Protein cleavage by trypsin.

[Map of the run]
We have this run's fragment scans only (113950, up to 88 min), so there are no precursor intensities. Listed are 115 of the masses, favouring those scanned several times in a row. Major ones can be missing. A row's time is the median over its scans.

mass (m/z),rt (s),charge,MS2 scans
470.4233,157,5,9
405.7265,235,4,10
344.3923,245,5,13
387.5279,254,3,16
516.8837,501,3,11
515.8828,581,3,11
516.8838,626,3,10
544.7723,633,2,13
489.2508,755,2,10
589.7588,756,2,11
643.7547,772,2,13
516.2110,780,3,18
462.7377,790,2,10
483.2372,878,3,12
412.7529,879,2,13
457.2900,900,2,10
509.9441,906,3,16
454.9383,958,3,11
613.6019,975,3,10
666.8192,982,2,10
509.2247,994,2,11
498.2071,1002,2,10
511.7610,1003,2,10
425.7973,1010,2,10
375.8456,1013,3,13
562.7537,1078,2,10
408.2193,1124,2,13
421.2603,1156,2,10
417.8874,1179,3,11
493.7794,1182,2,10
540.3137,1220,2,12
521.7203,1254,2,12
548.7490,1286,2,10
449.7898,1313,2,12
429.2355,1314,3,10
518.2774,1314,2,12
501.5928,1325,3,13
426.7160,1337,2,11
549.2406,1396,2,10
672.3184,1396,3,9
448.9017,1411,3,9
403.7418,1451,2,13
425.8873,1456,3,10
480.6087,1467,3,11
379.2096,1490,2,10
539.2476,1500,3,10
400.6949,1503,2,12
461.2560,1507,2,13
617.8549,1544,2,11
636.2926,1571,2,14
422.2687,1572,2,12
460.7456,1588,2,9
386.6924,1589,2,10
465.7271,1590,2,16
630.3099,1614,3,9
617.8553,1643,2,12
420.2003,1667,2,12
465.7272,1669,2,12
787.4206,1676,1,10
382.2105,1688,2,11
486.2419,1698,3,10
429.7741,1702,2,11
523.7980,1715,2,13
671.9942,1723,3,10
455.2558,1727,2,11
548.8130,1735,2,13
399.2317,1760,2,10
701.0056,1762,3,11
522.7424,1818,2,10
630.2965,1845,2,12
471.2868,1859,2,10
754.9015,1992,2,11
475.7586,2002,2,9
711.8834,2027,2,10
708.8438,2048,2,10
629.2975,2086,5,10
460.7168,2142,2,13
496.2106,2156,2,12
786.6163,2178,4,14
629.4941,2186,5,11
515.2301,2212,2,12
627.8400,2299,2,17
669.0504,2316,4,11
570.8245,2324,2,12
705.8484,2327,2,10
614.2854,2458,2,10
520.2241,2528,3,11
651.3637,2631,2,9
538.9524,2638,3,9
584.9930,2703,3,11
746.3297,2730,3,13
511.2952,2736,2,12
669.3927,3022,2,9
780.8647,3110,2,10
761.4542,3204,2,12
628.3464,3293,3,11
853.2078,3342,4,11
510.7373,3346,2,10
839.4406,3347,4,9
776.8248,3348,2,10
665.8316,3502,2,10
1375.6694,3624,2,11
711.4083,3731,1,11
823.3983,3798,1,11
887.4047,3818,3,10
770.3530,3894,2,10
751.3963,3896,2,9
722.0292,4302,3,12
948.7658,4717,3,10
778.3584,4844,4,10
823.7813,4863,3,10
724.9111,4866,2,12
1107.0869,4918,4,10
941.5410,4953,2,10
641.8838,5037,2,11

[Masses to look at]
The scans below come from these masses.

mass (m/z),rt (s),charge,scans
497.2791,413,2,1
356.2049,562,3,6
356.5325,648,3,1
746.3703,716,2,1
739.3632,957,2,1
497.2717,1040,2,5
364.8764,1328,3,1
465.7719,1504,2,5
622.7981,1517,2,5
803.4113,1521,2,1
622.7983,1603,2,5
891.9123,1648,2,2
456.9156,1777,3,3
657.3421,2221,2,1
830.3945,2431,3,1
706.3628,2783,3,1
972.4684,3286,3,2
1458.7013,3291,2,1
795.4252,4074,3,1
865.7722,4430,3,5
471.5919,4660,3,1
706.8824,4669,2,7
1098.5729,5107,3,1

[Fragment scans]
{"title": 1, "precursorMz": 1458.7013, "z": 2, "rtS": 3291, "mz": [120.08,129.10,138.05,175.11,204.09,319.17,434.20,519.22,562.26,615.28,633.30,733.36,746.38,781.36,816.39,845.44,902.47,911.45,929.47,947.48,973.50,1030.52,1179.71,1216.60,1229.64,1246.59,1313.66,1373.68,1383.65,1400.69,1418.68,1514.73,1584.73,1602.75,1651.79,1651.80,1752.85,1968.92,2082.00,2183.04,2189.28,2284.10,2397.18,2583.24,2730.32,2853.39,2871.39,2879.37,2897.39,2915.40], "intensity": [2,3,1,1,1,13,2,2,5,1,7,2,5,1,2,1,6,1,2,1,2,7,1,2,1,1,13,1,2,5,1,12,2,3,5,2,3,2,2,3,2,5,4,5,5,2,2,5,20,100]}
Best match: NAFGELTTLSETHGGSPWGAGVIAGADGSR at M+1
Conf.: 99%
Peak labels:
120.08: imm(F)
319.17: y3
434.20: y4
519.22: b5
562.26: y6
615.28: b6-17
633.30: y7
733.36: b7
746.38: y8
816.39: b8-18
845.44: y9
902.47: y10
929.47: b9-18
947.48: b9
973.50: y11
1030.52: y12
1216.60: y13
1246.59: b12-18
1313.66: y14
1383.65: b13-18
1400.69: y15
1514.73: y17
1584.73: b16-18
1602.75: b16
1651.79: y18
1752.85: y19
1968.92: y21
2082.00: y22
2183.04: y23
2284.10: y24
2397.18: y25
2583.24: y27
2730.32: y28
2915.40: prec

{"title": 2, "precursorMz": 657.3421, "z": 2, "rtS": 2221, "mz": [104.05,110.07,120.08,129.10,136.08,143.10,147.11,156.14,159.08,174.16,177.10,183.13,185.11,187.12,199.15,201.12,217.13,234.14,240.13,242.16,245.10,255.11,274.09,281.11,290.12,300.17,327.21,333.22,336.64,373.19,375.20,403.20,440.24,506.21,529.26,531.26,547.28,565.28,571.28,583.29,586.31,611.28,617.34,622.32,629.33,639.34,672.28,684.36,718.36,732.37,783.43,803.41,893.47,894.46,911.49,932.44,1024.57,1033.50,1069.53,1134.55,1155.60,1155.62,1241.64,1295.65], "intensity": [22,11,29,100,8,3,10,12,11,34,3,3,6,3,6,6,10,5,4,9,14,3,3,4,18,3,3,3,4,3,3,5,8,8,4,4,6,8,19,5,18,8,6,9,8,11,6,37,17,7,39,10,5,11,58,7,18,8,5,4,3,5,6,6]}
Best match: SAMIQVLMAGHR
Conf.: 99%
Peak labels:
104.05: imm(M)
110.07: imm(H)
290.12: b3
373.19: int MIQ
375.20: a4
403.20: b4
440.24: y4
531.26: b5
571.28: y5
684.36: y6
783.43: y7
894.46: y8-17
911.49: y8
1024.57: y9
1155.62: y10

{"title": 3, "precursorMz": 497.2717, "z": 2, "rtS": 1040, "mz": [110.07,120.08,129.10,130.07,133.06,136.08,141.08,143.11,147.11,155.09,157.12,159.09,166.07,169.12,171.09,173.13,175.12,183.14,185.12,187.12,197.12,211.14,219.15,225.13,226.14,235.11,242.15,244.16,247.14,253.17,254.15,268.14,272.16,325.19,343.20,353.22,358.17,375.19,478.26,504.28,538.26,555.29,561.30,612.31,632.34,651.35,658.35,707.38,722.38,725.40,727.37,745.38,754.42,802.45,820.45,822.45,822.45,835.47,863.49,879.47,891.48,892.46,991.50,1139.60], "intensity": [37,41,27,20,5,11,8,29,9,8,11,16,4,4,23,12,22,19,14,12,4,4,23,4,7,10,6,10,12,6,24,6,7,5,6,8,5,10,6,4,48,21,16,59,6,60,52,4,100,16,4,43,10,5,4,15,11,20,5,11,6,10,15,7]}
Best match: GTIALYAER
Conf.: 99%
Peak labels:
136.08: imm(Y)
175.12: y1
254.15: b3-18
272.16: b3
325.19: b4-18
343.20: b4
358.17: y3-17
375.19: y3
538.26: y4
651.35: y5
722.38: y6
835.47: y7

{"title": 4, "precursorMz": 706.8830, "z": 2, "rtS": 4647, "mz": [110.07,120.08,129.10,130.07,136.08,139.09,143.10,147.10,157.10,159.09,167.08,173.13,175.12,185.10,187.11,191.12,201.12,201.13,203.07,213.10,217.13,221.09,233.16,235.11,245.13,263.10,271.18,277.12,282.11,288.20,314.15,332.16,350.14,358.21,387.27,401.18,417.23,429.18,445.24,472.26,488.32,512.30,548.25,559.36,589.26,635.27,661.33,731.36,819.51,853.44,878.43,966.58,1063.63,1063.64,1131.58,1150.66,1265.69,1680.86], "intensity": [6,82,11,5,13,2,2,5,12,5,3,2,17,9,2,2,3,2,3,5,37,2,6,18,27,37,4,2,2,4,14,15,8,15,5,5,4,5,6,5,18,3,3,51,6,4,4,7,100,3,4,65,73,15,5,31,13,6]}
Best match: FDSPFLFATVLR
Conf.: 99%
Peak labels:
120.08: imm(F)
175.12: y1
203.07: int DS
235.11: a2
245.13: int PF
263.10: b2
271.18: y2-17
288.20: y2
314.15: int SPF-18
332.16: int SPF
350.14: b3
387.27: y3
429.18: b4-18
445.24: int SPFL
488.32: y4
559.36: y5
819.51: y7
966.58: y8
1063.63: y9
1150.66: y10
1265.69: y11

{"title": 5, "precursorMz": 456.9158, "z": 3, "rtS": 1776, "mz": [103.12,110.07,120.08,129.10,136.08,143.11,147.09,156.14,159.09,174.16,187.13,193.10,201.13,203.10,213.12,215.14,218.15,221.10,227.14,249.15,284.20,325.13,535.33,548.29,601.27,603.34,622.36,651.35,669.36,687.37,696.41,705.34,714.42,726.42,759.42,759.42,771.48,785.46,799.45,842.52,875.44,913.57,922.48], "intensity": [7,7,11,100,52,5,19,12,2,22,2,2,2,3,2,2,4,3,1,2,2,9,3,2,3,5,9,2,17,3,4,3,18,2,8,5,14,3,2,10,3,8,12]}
Best match: YGLIYHSGFIAK
Conf.: 95%
Peak labels:
110.07: imm(H)
120.08: imm(F)
129.10: y1-18
136.08: imm(Y)
193.10: a2
218.15: y2
284.20: int GLI
535.33: y5
603.34: y11^2+
622.36: y6
759.42: y7
922.48: y8

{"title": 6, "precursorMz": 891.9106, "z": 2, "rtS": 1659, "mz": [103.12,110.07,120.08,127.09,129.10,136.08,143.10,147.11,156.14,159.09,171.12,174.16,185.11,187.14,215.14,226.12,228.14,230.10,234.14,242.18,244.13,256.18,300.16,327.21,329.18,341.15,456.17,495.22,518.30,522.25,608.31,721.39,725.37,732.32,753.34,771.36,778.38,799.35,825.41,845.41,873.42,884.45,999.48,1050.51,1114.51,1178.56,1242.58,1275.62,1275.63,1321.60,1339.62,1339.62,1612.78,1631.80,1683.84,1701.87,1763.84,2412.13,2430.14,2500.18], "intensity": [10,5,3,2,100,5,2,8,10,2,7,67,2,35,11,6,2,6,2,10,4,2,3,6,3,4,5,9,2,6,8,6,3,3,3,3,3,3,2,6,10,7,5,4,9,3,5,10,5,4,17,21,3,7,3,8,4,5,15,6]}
Best match: TINDPQDDYLLNM[Oxidation]SK
Conf.: 99%
Peak labels:
129.10: y1-18
136.08: imm(Y)
187.14: a2
215.14: b2
234.14: y2
329.18: b3
341.15: int DPQ
456.17: int DPQD
495.22: y4
608.31: y5
721.39: y6
732.32: int PQDDYL
884.45: y7
999.48: y8
1050.51: y9-64
1114.51: y9
1178.56: y10-64
1242.58: y10
1275.62: y11-64
1321.60: y11-18
1339.62: y11

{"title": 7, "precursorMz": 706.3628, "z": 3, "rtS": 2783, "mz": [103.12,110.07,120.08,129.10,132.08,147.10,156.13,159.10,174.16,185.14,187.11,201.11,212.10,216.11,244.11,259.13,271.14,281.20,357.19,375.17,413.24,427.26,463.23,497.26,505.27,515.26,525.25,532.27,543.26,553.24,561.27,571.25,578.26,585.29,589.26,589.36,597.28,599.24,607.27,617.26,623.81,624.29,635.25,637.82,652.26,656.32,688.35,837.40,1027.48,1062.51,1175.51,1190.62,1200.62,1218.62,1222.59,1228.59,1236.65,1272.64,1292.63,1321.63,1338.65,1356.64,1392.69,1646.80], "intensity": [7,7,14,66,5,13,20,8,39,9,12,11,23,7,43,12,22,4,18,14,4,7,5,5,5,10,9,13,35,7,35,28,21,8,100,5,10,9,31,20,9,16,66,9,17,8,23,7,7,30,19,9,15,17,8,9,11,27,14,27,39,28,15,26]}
Best match: GWIIPNYPLPQSTDGSDKK at M+1
Conf.: 75%
Peak labels:
129.10: y1-18
187.11: y3-17^2+
216.11: a2
244.11: b2
259.13: y5-17^2+
357.19: b3
837.40: y8
1062.51: y10
1272.64: y12
1646.80: y15

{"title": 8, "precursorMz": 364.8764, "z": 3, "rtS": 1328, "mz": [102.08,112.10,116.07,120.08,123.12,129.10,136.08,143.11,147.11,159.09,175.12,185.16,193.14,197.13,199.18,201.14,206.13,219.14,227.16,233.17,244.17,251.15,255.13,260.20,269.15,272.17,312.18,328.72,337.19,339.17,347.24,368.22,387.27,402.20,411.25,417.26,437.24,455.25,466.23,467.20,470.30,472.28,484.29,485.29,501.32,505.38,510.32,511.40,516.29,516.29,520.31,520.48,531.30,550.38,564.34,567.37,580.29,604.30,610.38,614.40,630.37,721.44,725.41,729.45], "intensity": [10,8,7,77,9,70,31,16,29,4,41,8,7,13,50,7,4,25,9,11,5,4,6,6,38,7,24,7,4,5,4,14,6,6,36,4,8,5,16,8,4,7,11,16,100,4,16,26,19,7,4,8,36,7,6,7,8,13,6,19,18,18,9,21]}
Best match: [Delta:H(2)C(2)]-LEVSQVVHR
Conf.: 85%
Peak labels:
175.12: y1
206.13: y3^2+
269.15: b2
312.18: y2
368.22: b3
411.25: y3
437.24: b4-18
455.25: b4
510.32: y4
725.41: y6

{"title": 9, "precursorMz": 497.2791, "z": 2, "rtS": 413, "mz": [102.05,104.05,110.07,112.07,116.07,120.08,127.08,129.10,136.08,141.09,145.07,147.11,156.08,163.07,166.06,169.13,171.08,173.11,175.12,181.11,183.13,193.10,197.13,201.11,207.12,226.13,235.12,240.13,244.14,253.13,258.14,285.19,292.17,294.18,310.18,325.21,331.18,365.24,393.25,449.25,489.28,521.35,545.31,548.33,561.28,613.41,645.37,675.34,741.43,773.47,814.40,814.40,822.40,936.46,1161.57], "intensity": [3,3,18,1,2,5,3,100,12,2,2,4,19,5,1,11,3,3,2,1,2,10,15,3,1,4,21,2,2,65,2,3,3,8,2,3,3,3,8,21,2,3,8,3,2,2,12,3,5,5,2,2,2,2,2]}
Best match: GYKPVPVPH
Conf.: 99%
Peak labels:
110.07: imm(H)
136.08: imm(Y)
156.08: y1
193.10: a2
197.13: int PV
235.12: y2-18
253.13: y2
292.17: int YK
331.18: b3-18
393.25: int PVPV
449.25: y4
545.31: b5
645.37: y6
741.43: b7
773.47: y7

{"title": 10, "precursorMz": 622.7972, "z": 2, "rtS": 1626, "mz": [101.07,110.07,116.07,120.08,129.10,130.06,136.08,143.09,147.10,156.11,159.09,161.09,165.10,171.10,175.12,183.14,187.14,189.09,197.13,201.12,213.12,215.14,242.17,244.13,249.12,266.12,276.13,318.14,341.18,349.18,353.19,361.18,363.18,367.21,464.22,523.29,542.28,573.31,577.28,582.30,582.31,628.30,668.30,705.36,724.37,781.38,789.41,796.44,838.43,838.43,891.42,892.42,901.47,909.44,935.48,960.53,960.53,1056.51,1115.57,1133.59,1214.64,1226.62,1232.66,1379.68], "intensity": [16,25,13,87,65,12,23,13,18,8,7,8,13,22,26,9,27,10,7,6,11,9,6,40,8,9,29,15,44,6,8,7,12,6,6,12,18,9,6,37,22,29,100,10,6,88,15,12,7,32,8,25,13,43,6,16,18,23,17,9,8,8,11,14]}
Best match: STFQLSGYADR
Conf.: 99%
Peak labels:
101.07: imm(Q)
120.08: imm(F)
136.08: imm(Y)
161.09: a2
175.12: y1
189.09: b2
318.14: b3-18
361.18: y3
464.22: b4
668.30: y6
781.38: y7
891.42: y8-18
892.42: y8-17
909.44: y8
1056.51: y9

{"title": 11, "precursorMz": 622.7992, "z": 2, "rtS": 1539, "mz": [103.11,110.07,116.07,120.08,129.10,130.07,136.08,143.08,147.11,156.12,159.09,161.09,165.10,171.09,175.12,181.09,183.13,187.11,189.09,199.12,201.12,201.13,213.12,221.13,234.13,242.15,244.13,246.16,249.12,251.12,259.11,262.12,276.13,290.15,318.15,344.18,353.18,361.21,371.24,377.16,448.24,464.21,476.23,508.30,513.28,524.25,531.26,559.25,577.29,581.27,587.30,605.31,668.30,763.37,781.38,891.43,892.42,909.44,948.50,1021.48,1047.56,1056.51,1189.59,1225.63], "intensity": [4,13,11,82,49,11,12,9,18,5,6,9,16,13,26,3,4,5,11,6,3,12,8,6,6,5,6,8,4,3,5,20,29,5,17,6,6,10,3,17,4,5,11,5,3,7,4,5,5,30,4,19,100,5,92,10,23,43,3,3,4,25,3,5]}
Same precursor as scan 10. The peaks in common include scan 10's b2, b4, y1, y6, y7, y8 and y9.
Best match: STFQLSGYADR
Conf.: 99%
Peak labels:
120.08: imm(F)
136.08: imm(Y)
161.09: a2
175.12: y1
189.09: b2
201.12: int LS
221.13: int TF-28
242.15: int QL
249.12: int TF
276.13: int FQ
290.15: y2
318.15: b3-18
464.21: b4
524.25: y4
581.27: y5
668.30: y6
763.37: y7-18
781.38: y7
891.43: y8-18
892.42: y8-17
909.44: y8
1056.51: y9

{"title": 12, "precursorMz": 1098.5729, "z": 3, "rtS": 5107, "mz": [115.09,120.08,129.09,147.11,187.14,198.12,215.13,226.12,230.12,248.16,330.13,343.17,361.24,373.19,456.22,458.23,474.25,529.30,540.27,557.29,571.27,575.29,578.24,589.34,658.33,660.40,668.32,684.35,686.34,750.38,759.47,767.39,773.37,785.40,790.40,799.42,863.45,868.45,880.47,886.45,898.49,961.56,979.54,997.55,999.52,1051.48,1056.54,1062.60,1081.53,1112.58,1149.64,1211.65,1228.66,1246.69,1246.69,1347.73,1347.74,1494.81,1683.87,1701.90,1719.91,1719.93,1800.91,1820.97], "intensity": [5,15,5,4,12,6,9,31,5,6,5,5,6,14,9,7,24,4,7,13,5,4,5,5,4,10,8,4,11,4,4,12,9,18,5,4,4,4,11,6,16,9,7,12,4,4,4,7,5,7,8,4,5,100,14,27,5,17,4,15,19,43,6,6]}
Best match: TLENVEVLVDVDFTPQFTPSTTTVADILTK
Conf.: 99%
Peak labels:
120.08: imm(F)
147.11: y1
226.12: int PQ
248.16: y2
330.13: int DVD
361.24: y3
373.19: int PQF
458.23: b4
529.30: a5
540.27: b5-17
557.29: b5
660.40: y6
668.32: b6-18
686.34: b6
767.39: b7-18
785.40: b7
880.47: b8-18
898.49: b8
961.56: y9
979.54: b9-18
997.55: b9
1062.60: y10
1112.58: b10
1149.64: y11
1211.65: b11
1228.66: y12-18
1246.69: y12
1347.73: y13
1494.81: y14
1701.90: y16-18
1719.91: y16
1820.97: y17

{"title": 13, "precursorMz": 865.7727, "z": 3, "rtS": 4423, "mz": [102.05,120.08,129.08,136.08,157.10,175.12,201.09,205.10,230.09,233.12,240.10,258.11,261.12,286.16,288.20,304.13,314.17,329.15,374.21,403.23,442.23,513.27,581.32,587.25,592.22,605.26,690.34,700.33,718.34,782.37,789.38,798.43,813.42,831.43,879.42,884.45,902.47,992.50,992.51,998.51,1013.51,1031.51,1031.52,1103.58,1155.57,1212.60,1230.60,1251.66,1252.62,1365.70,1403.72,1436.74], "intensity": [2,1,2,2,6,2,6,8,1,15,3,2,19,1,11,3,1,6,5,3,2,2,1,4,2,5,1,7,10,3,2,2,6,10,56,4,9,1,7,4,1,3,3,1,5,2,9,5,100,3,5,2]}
Best match: TMAETALIAEQAIPYIPTYDDLR
Conf.: 99%
Peak labels:
136.08: imm(Y)
175.12: y1
201.09: int AE
205.10: a2
240.10: int EQ-18
258.11: int EQ
261.12: int PY
288.20: y2
304.13: b3
314.17: int IAE
329.15: int AEQ
374.21: int IPY
403.23: y3
442.23: int IAEQ
587.25: b6-18
592.22: int PTYDD
605.26: b6
700.33: b7-18
718.34: b7
782.37: y6
813.42: b8-18
831.43: b8
879.42: y7
884.45: b9-18
902.47: b9
992.51: y8
1031.51: b10
1155.57: y9
1212.60: b12-18
1230.60: b12
1252.62: y10
1365.70: y11
1436.74: y12

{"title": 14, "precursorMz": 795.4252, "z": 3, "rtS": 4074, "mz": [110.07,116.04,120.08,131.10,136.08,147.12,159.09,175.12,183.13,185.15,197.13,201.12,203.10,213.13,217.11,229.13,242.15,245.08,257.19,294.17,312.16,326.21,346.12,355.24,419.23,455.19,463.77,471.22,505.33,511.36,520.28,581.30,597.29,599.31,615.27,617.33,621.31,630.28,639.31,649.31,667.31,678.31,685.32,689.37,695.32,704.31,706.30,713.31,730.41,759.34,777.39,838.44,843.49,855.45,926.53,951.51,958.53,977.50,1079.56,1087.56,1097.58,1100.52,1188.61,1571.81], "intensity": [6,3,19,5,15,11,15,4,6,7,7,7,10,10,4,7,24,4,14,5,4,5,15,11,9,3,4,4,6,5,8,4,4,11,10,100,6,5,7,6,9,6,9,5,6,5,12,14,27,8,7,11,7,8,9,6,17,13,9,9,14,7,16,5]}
Best match: LQLIDNTGLEVTEDLLPTGNTK
Conf.: 99%
Peak labels:
201.12: int VT
242.15: b2
245.08: int ED
346.12: int TED
355.24: b3
419.23: y4
471.22: int PTGNT
520.28: y5
599.31: y6-18
617.33: y6
730.41: y7
838.44: b8-17
843.49: y8
855.45: b8
951.51: b9-17
958.53: y9
1079.56: b10-18
1087.56: y10
1097.58: b10
1188.61: y11

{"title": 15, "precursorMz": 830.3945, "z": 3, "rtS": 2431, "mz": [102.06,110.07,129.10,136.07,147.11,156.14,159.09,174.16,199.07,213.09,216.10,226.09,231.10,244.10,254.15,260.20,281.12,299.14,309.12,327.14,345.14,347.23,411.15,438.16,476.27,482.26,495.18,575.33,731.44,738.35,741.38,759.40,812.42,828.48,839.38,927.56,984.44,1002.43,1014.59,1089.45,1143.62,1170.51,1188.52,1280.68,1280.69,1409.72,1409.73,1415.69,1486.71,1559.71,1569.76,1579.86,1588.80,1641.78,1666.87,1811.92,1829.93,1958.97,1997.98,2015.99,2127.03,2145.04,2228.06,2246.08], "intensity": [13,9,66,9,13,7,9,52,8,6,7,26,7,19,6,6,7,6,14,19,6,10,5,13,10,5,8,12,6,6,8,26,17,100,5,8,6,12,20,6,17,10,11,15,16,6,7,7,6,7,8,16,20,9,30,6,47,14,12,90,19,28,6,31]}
Best match: ENTEGEYSGLEHESVPGVVESLK
Conf.: 99%
Peak labels:
102.06: a1
110.07: imm(H)
129.10: y1-18
147.11: y1
216.10: a2
231.10: int TE
260.20: y2
327.14: b3-18
345.14: b3
347.23: y3
476.27: y4
482.26: int PGVVE
575.33: y5
731.44: y7
828.48: y8
927.56: y9
1014.59: y10
1143.62: y11
1280.69: y12
1409.72: y13
1666.87: y16
1811.92: y17-18
1829.93: y17
1958.97: y18
1997.98: y19-18
2015.99: y19
2127.03: y20-18
2145.04: y20
2228.06: y21-18
2246.08: y21

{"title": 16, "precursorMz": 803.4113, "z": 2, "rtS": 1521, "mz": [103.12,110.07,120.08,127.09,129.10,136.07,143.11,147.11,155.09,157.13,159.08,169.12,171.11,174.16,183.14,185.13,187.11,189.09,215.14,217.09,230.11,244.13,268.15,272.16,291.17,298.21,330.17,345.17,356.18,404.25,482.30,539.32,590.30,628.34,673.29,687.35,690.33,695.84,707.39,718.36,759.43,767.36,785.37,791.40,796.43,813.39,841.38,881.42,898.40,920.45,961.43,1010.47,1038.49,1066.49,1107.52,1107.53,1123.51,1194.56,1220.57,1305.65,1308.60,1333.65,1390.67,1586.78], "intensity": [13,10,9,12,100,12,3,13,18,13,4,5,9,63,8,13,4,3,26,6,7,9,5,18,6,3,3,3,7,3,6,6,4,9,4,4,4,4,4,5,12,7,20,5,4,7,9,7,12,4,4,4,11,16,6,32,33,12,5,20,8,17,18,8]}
Best match: ALLNSPEYQNSLEK
Conf.: 99%
Peak labels:
129.10: y1-18
136.07: imm(Y)
157.13: a2
185.13: b2
298.21: b3
590.30: y5
718.36: y6
881.42: y7
1010.47: y8
1107.53: y9
1194.56: y10
1308.60: y11

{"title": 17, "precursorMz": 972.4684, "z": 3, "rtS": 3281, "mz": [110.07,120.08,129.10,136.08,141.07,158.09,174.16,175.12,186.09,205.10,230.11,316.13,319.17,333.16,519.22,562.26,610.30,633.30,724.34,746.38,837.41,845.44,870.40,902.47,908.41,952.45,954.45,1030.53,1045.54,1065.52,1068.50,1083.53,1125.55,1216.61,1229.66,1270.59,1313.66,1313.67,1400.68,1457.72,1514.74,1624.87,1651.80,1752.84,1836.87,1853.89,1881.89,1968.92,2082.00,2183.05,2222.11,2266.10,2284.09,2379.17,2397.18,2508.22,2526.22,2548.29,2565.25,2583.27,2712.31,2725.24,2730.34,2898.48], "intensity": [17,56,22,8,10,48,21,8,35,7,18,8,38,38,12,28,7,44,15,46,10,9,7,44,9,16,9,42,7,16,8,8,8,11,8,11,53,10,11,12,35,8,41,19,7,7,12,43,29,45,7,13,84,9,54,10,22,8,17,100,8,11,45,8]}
Best match: NAFGELTTLSETHGGSPWGAGVIAGADGSR
Conf.: 99%
Peak labels:
110.07: imm(H)
120.08: imm(F)
158.09: a2
175.12: y1
186.09: b2
205.10: int FG
316.13: b3-17
319.17: y3
333.16: b3
519.22: b5
562.26: y6
633.30: y7
746.38: y8
845.44: y9
902.47: y10
1030.53: y12
1216.61: y13
1313.66: y14
1400.68: y15
1457.72: y16
1514.74: y17
1651.80: y18
1752.84: y19
1881.89: y20
1968.92: y21
2082.00: y22
2183.05: y23
2266.10: b23-17
2284.09: y24
2379.17: y25-18
2397.18: y25
2508.22: y26-18
2526.22: y26
2565.25: y27-18
2583.27: y27
2712.31: y28-18
2730.34: y28

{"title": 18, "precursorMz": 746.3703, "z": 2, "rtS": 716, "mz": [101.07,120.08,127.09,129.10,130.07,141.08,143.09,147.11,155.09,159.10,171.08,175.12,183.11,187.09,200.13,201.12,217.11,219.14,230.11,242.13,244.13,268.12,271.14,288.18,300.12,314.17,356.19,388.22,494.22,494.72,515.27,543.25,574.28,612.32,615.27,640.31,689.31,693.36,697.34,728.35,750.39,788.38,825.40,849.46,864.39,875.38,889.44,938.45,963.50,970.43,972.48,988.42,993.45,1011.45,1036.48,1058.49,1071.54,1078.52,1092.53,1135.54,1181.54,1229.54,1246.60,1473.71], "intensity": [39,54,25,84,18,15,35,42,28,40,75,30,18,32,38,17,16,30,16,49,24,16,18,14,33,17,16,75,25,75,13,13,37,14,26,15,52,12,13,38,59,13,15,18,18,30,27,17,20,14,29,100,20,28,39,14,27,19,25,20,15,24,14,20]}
Best match: NLQVM[Oxidation]TENQELR at M+1
Conf.: 80%
Peak labels:
101.07: imm(Q)
356.19: b3
788.38: y6
889.44: y7
972.48: y8-64
1071.54: y9-64
1135.54: y9

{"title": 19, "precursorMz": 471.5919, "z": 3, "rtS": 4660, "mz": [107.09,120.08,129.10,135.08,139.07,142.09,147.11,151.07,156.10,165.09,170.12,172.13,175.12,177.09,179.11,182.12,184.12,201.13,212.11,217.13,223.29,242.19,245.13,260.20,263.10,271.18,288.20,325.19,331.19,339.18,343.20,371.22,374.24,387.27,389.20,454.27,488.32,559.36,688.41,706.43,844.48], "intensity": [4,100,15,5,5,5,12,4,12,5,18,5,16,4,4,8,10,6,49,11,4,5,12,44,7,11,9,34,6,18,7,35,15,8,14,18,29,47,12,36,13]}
Same neutral mass as scan 4, at another charge and at about the same time. Shared peaks include that scan's b2, y1, y2, y3, y4 and y5.
Best match: FDSPFLFATVLR
Conf.: 99%
Peak labels:
120.08: imm(F)
175.12: y1
201.13: int TV
217.13: int PF-28
245.13: int PF
263.10: b2
271.18: y2-17
288.20: y2
387.27: y3
488.32: y4
559.36: y5
688.41: y6-18
706.43: y6

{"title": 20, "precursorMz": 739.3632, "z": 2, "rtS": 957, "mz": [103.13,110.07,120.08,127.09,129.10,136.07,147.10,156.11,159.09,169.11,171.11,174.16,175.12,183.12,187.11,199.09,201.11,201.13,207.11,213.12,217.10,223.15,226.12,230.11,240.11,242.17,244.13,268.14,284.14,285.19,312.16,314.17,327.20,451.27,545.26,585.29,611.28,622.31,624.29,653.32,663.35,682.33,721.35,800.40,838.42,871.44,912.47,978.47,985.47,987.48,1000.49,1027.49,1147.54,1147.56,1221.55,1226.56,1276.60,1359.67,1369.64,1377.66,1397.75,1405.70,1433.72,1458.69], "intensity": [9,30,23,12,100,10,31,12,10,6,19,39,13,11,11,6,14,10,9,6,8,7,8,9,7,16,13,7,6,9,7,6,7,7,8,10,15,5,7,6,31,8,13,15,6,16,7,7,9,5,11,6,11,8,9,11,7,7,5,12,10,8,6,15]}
Best match: VTEFEAHPDYIR at M+1
Conf.: 99%
Peak labels:
110.07: imm(H)
120.08: imm(F)
183.12: b2-18
312.16: b3-18
451.27: y3
663.35: y5
800.40: y6
871.44: y7
1000.49: y8
1147.56: y9
1276.60: y10

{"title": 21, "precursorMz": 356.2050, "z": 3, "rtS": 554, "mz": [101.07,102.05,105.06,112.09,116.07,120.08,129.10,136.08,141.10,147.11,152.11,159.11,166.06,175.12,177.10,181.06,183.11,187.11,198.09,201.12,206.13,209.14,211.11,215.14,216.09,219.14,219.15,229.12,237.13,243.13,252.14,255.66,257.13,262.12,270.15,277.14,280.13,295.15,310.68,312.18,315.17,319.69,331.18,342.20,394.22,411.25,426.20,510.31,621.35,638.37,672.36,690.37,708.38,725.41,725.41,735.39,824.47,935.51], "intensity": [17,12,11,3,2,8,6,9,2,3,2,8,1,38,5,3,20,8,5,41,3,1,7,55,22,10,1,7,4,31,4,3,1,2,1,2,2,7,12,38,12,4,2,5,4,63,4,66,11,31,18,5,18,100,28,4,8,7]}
Relative to scan 8, this peptide measures about 26.01 Da lighter. Recurring here: scan 8's y1, y2, y3, y3^2+, y4 and y6. Shifted by that mass: that scan's b2 to 243.13, b3 to 342.20.
Best match: LEVSQVVHR
Conf.: 99%
Peak labels:
101.07: imm(Q)
102.05: imm(E)
112.09: imm(R-17)
159.11: int VS-28
175.12: y1
187.11: int VS
201.12: int EV-28
206.13: y3^2+
209.14: int VH-28
211.11: int EV-18
215.14: a2
229.12: int EV
237.13: int VH
243.13: b2
255.66: y4^2+
295.15: y2-17
312.18: y2
315.17: int VSQ
319.69: y5^2+
342.20: b3
394.22: y3-17
411.25: y3
510.31: y4
621.35: y5-17
638.37: y5
708.38: y6-17
725.41: y6
824.47: y7
935.51: y8-18

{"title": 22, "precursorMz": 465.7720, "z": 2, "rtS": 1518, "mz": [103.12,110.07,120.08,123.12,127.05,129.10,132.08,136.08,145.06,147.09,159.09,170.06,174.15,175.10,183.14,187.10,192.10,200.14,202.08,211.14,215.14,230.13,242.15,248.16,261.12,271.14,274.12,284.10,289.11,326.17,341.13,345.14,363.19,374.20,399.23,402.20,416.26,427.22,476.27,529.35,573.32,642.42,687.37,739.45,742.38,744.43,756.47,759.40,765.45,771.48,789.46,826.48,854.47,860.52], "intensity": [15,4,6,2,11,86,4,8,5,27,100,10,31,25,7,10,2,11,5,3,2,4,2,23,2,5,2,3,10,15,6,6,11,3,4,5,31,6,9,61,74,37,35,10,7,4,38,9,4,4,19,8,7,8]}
Best match: SSNLLQLR
Conf.: 95%
Peak labels:
261.12: a3
289.11: b3
374.20: a4
399.23: y3-17
402.20: b4
416.26: y3
529.35: y4
739.45: y6-17
756.47: y6
826.48: y7-17

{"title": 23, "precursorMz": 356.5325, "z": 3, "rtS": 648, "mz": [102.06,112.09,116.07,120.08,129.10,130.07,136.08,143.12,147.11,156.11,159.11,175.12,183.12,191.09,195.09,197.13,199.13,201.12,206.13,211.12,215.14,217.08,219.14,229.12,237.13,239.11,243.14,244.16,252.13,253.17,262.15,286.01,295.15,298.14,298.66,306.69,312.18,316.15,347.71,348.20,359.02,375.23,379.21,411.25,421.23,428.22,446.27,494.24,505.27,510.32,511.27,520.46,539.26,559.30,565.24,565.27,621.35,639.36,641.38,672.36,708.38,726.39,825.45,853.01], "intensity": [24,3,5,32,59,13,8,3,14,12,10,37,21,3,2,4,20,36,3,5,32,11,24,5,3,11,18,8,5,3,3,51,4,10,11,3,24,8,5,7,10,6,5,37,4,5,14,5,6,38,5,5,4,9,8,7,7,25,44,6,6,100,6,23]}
Compared with scan 21, this peptide measures about 0.98 Da heavier. Recurring here: that scan's b2, y1, y2, y3, y3^2+ and y4. Moved by the same mass: that scan's y5 to 639.36, y6 to 726.39, y7 to 825.45.
Best match: LEVSQ[Deamidated]VVHR
Conf.: 99%
Peak labels:
112.09: imm(R-17)
175.12: y1
206.13: y3^2+
215.14: a2
243.14: b2
295.15: y2-17
298.14: int EVS-18
312.18: y2
316.15: int EVS
411.25: y3
510.32: y4
639.36: y5
708.38: y6-18
726.39: y6
825.45: y7

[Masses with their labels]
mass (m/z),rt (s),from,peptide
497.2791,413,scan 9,GYKPVPVPH
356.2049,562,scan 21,LEVSQVVHR
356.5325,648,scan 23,LEVSQ[Deamidated]VVHR
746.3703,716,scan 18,NLQVM[Oxidation]TENQELR at M+1 (uncertain)
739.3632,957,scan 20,VTEFEAHPDYIR at M+1
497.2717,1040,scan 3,GTIALYAER
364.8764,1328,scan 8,[Delta:H(2)C(2)]-LEVSQVVHR
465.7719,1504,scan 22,SSNLLQLR
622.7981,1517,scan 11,STFQLSGYADR
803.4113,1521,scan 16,ALLNSPEYQNSLEK
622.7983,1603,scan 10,STFQLSGYADR
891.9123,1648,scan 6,TINDPQDDYLLNM[Oxidation]SK
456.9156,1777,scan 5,YGLIYHSGFIAK
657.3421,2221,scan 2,SAMIQVLMAGHR
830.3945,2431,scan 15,ENTEGEYSGLEHESVPGVVESLK
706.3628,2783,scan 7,GWIIPNYPLPQSTDGSDKK at M+1 (uncertain)
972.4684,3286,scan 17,NAFGELTTLSETHGGSPWGAGVIAGADGSR
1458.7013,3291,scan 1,NAFGELTTLSETHGGSPWGAGVIAGADGSR at M+1
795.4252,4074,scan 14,LQLIDNTGLEVTEDLLPTGNTK
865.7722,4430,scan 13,TMAETALIAEQAIPYIPTYDDLR
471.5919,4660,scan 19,FDSPFLFATVLR
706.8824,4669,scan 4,FDSPFLFATVLR
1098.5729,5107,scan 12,TLENVEVLVDVDFTPQFTPSTTTVADILTK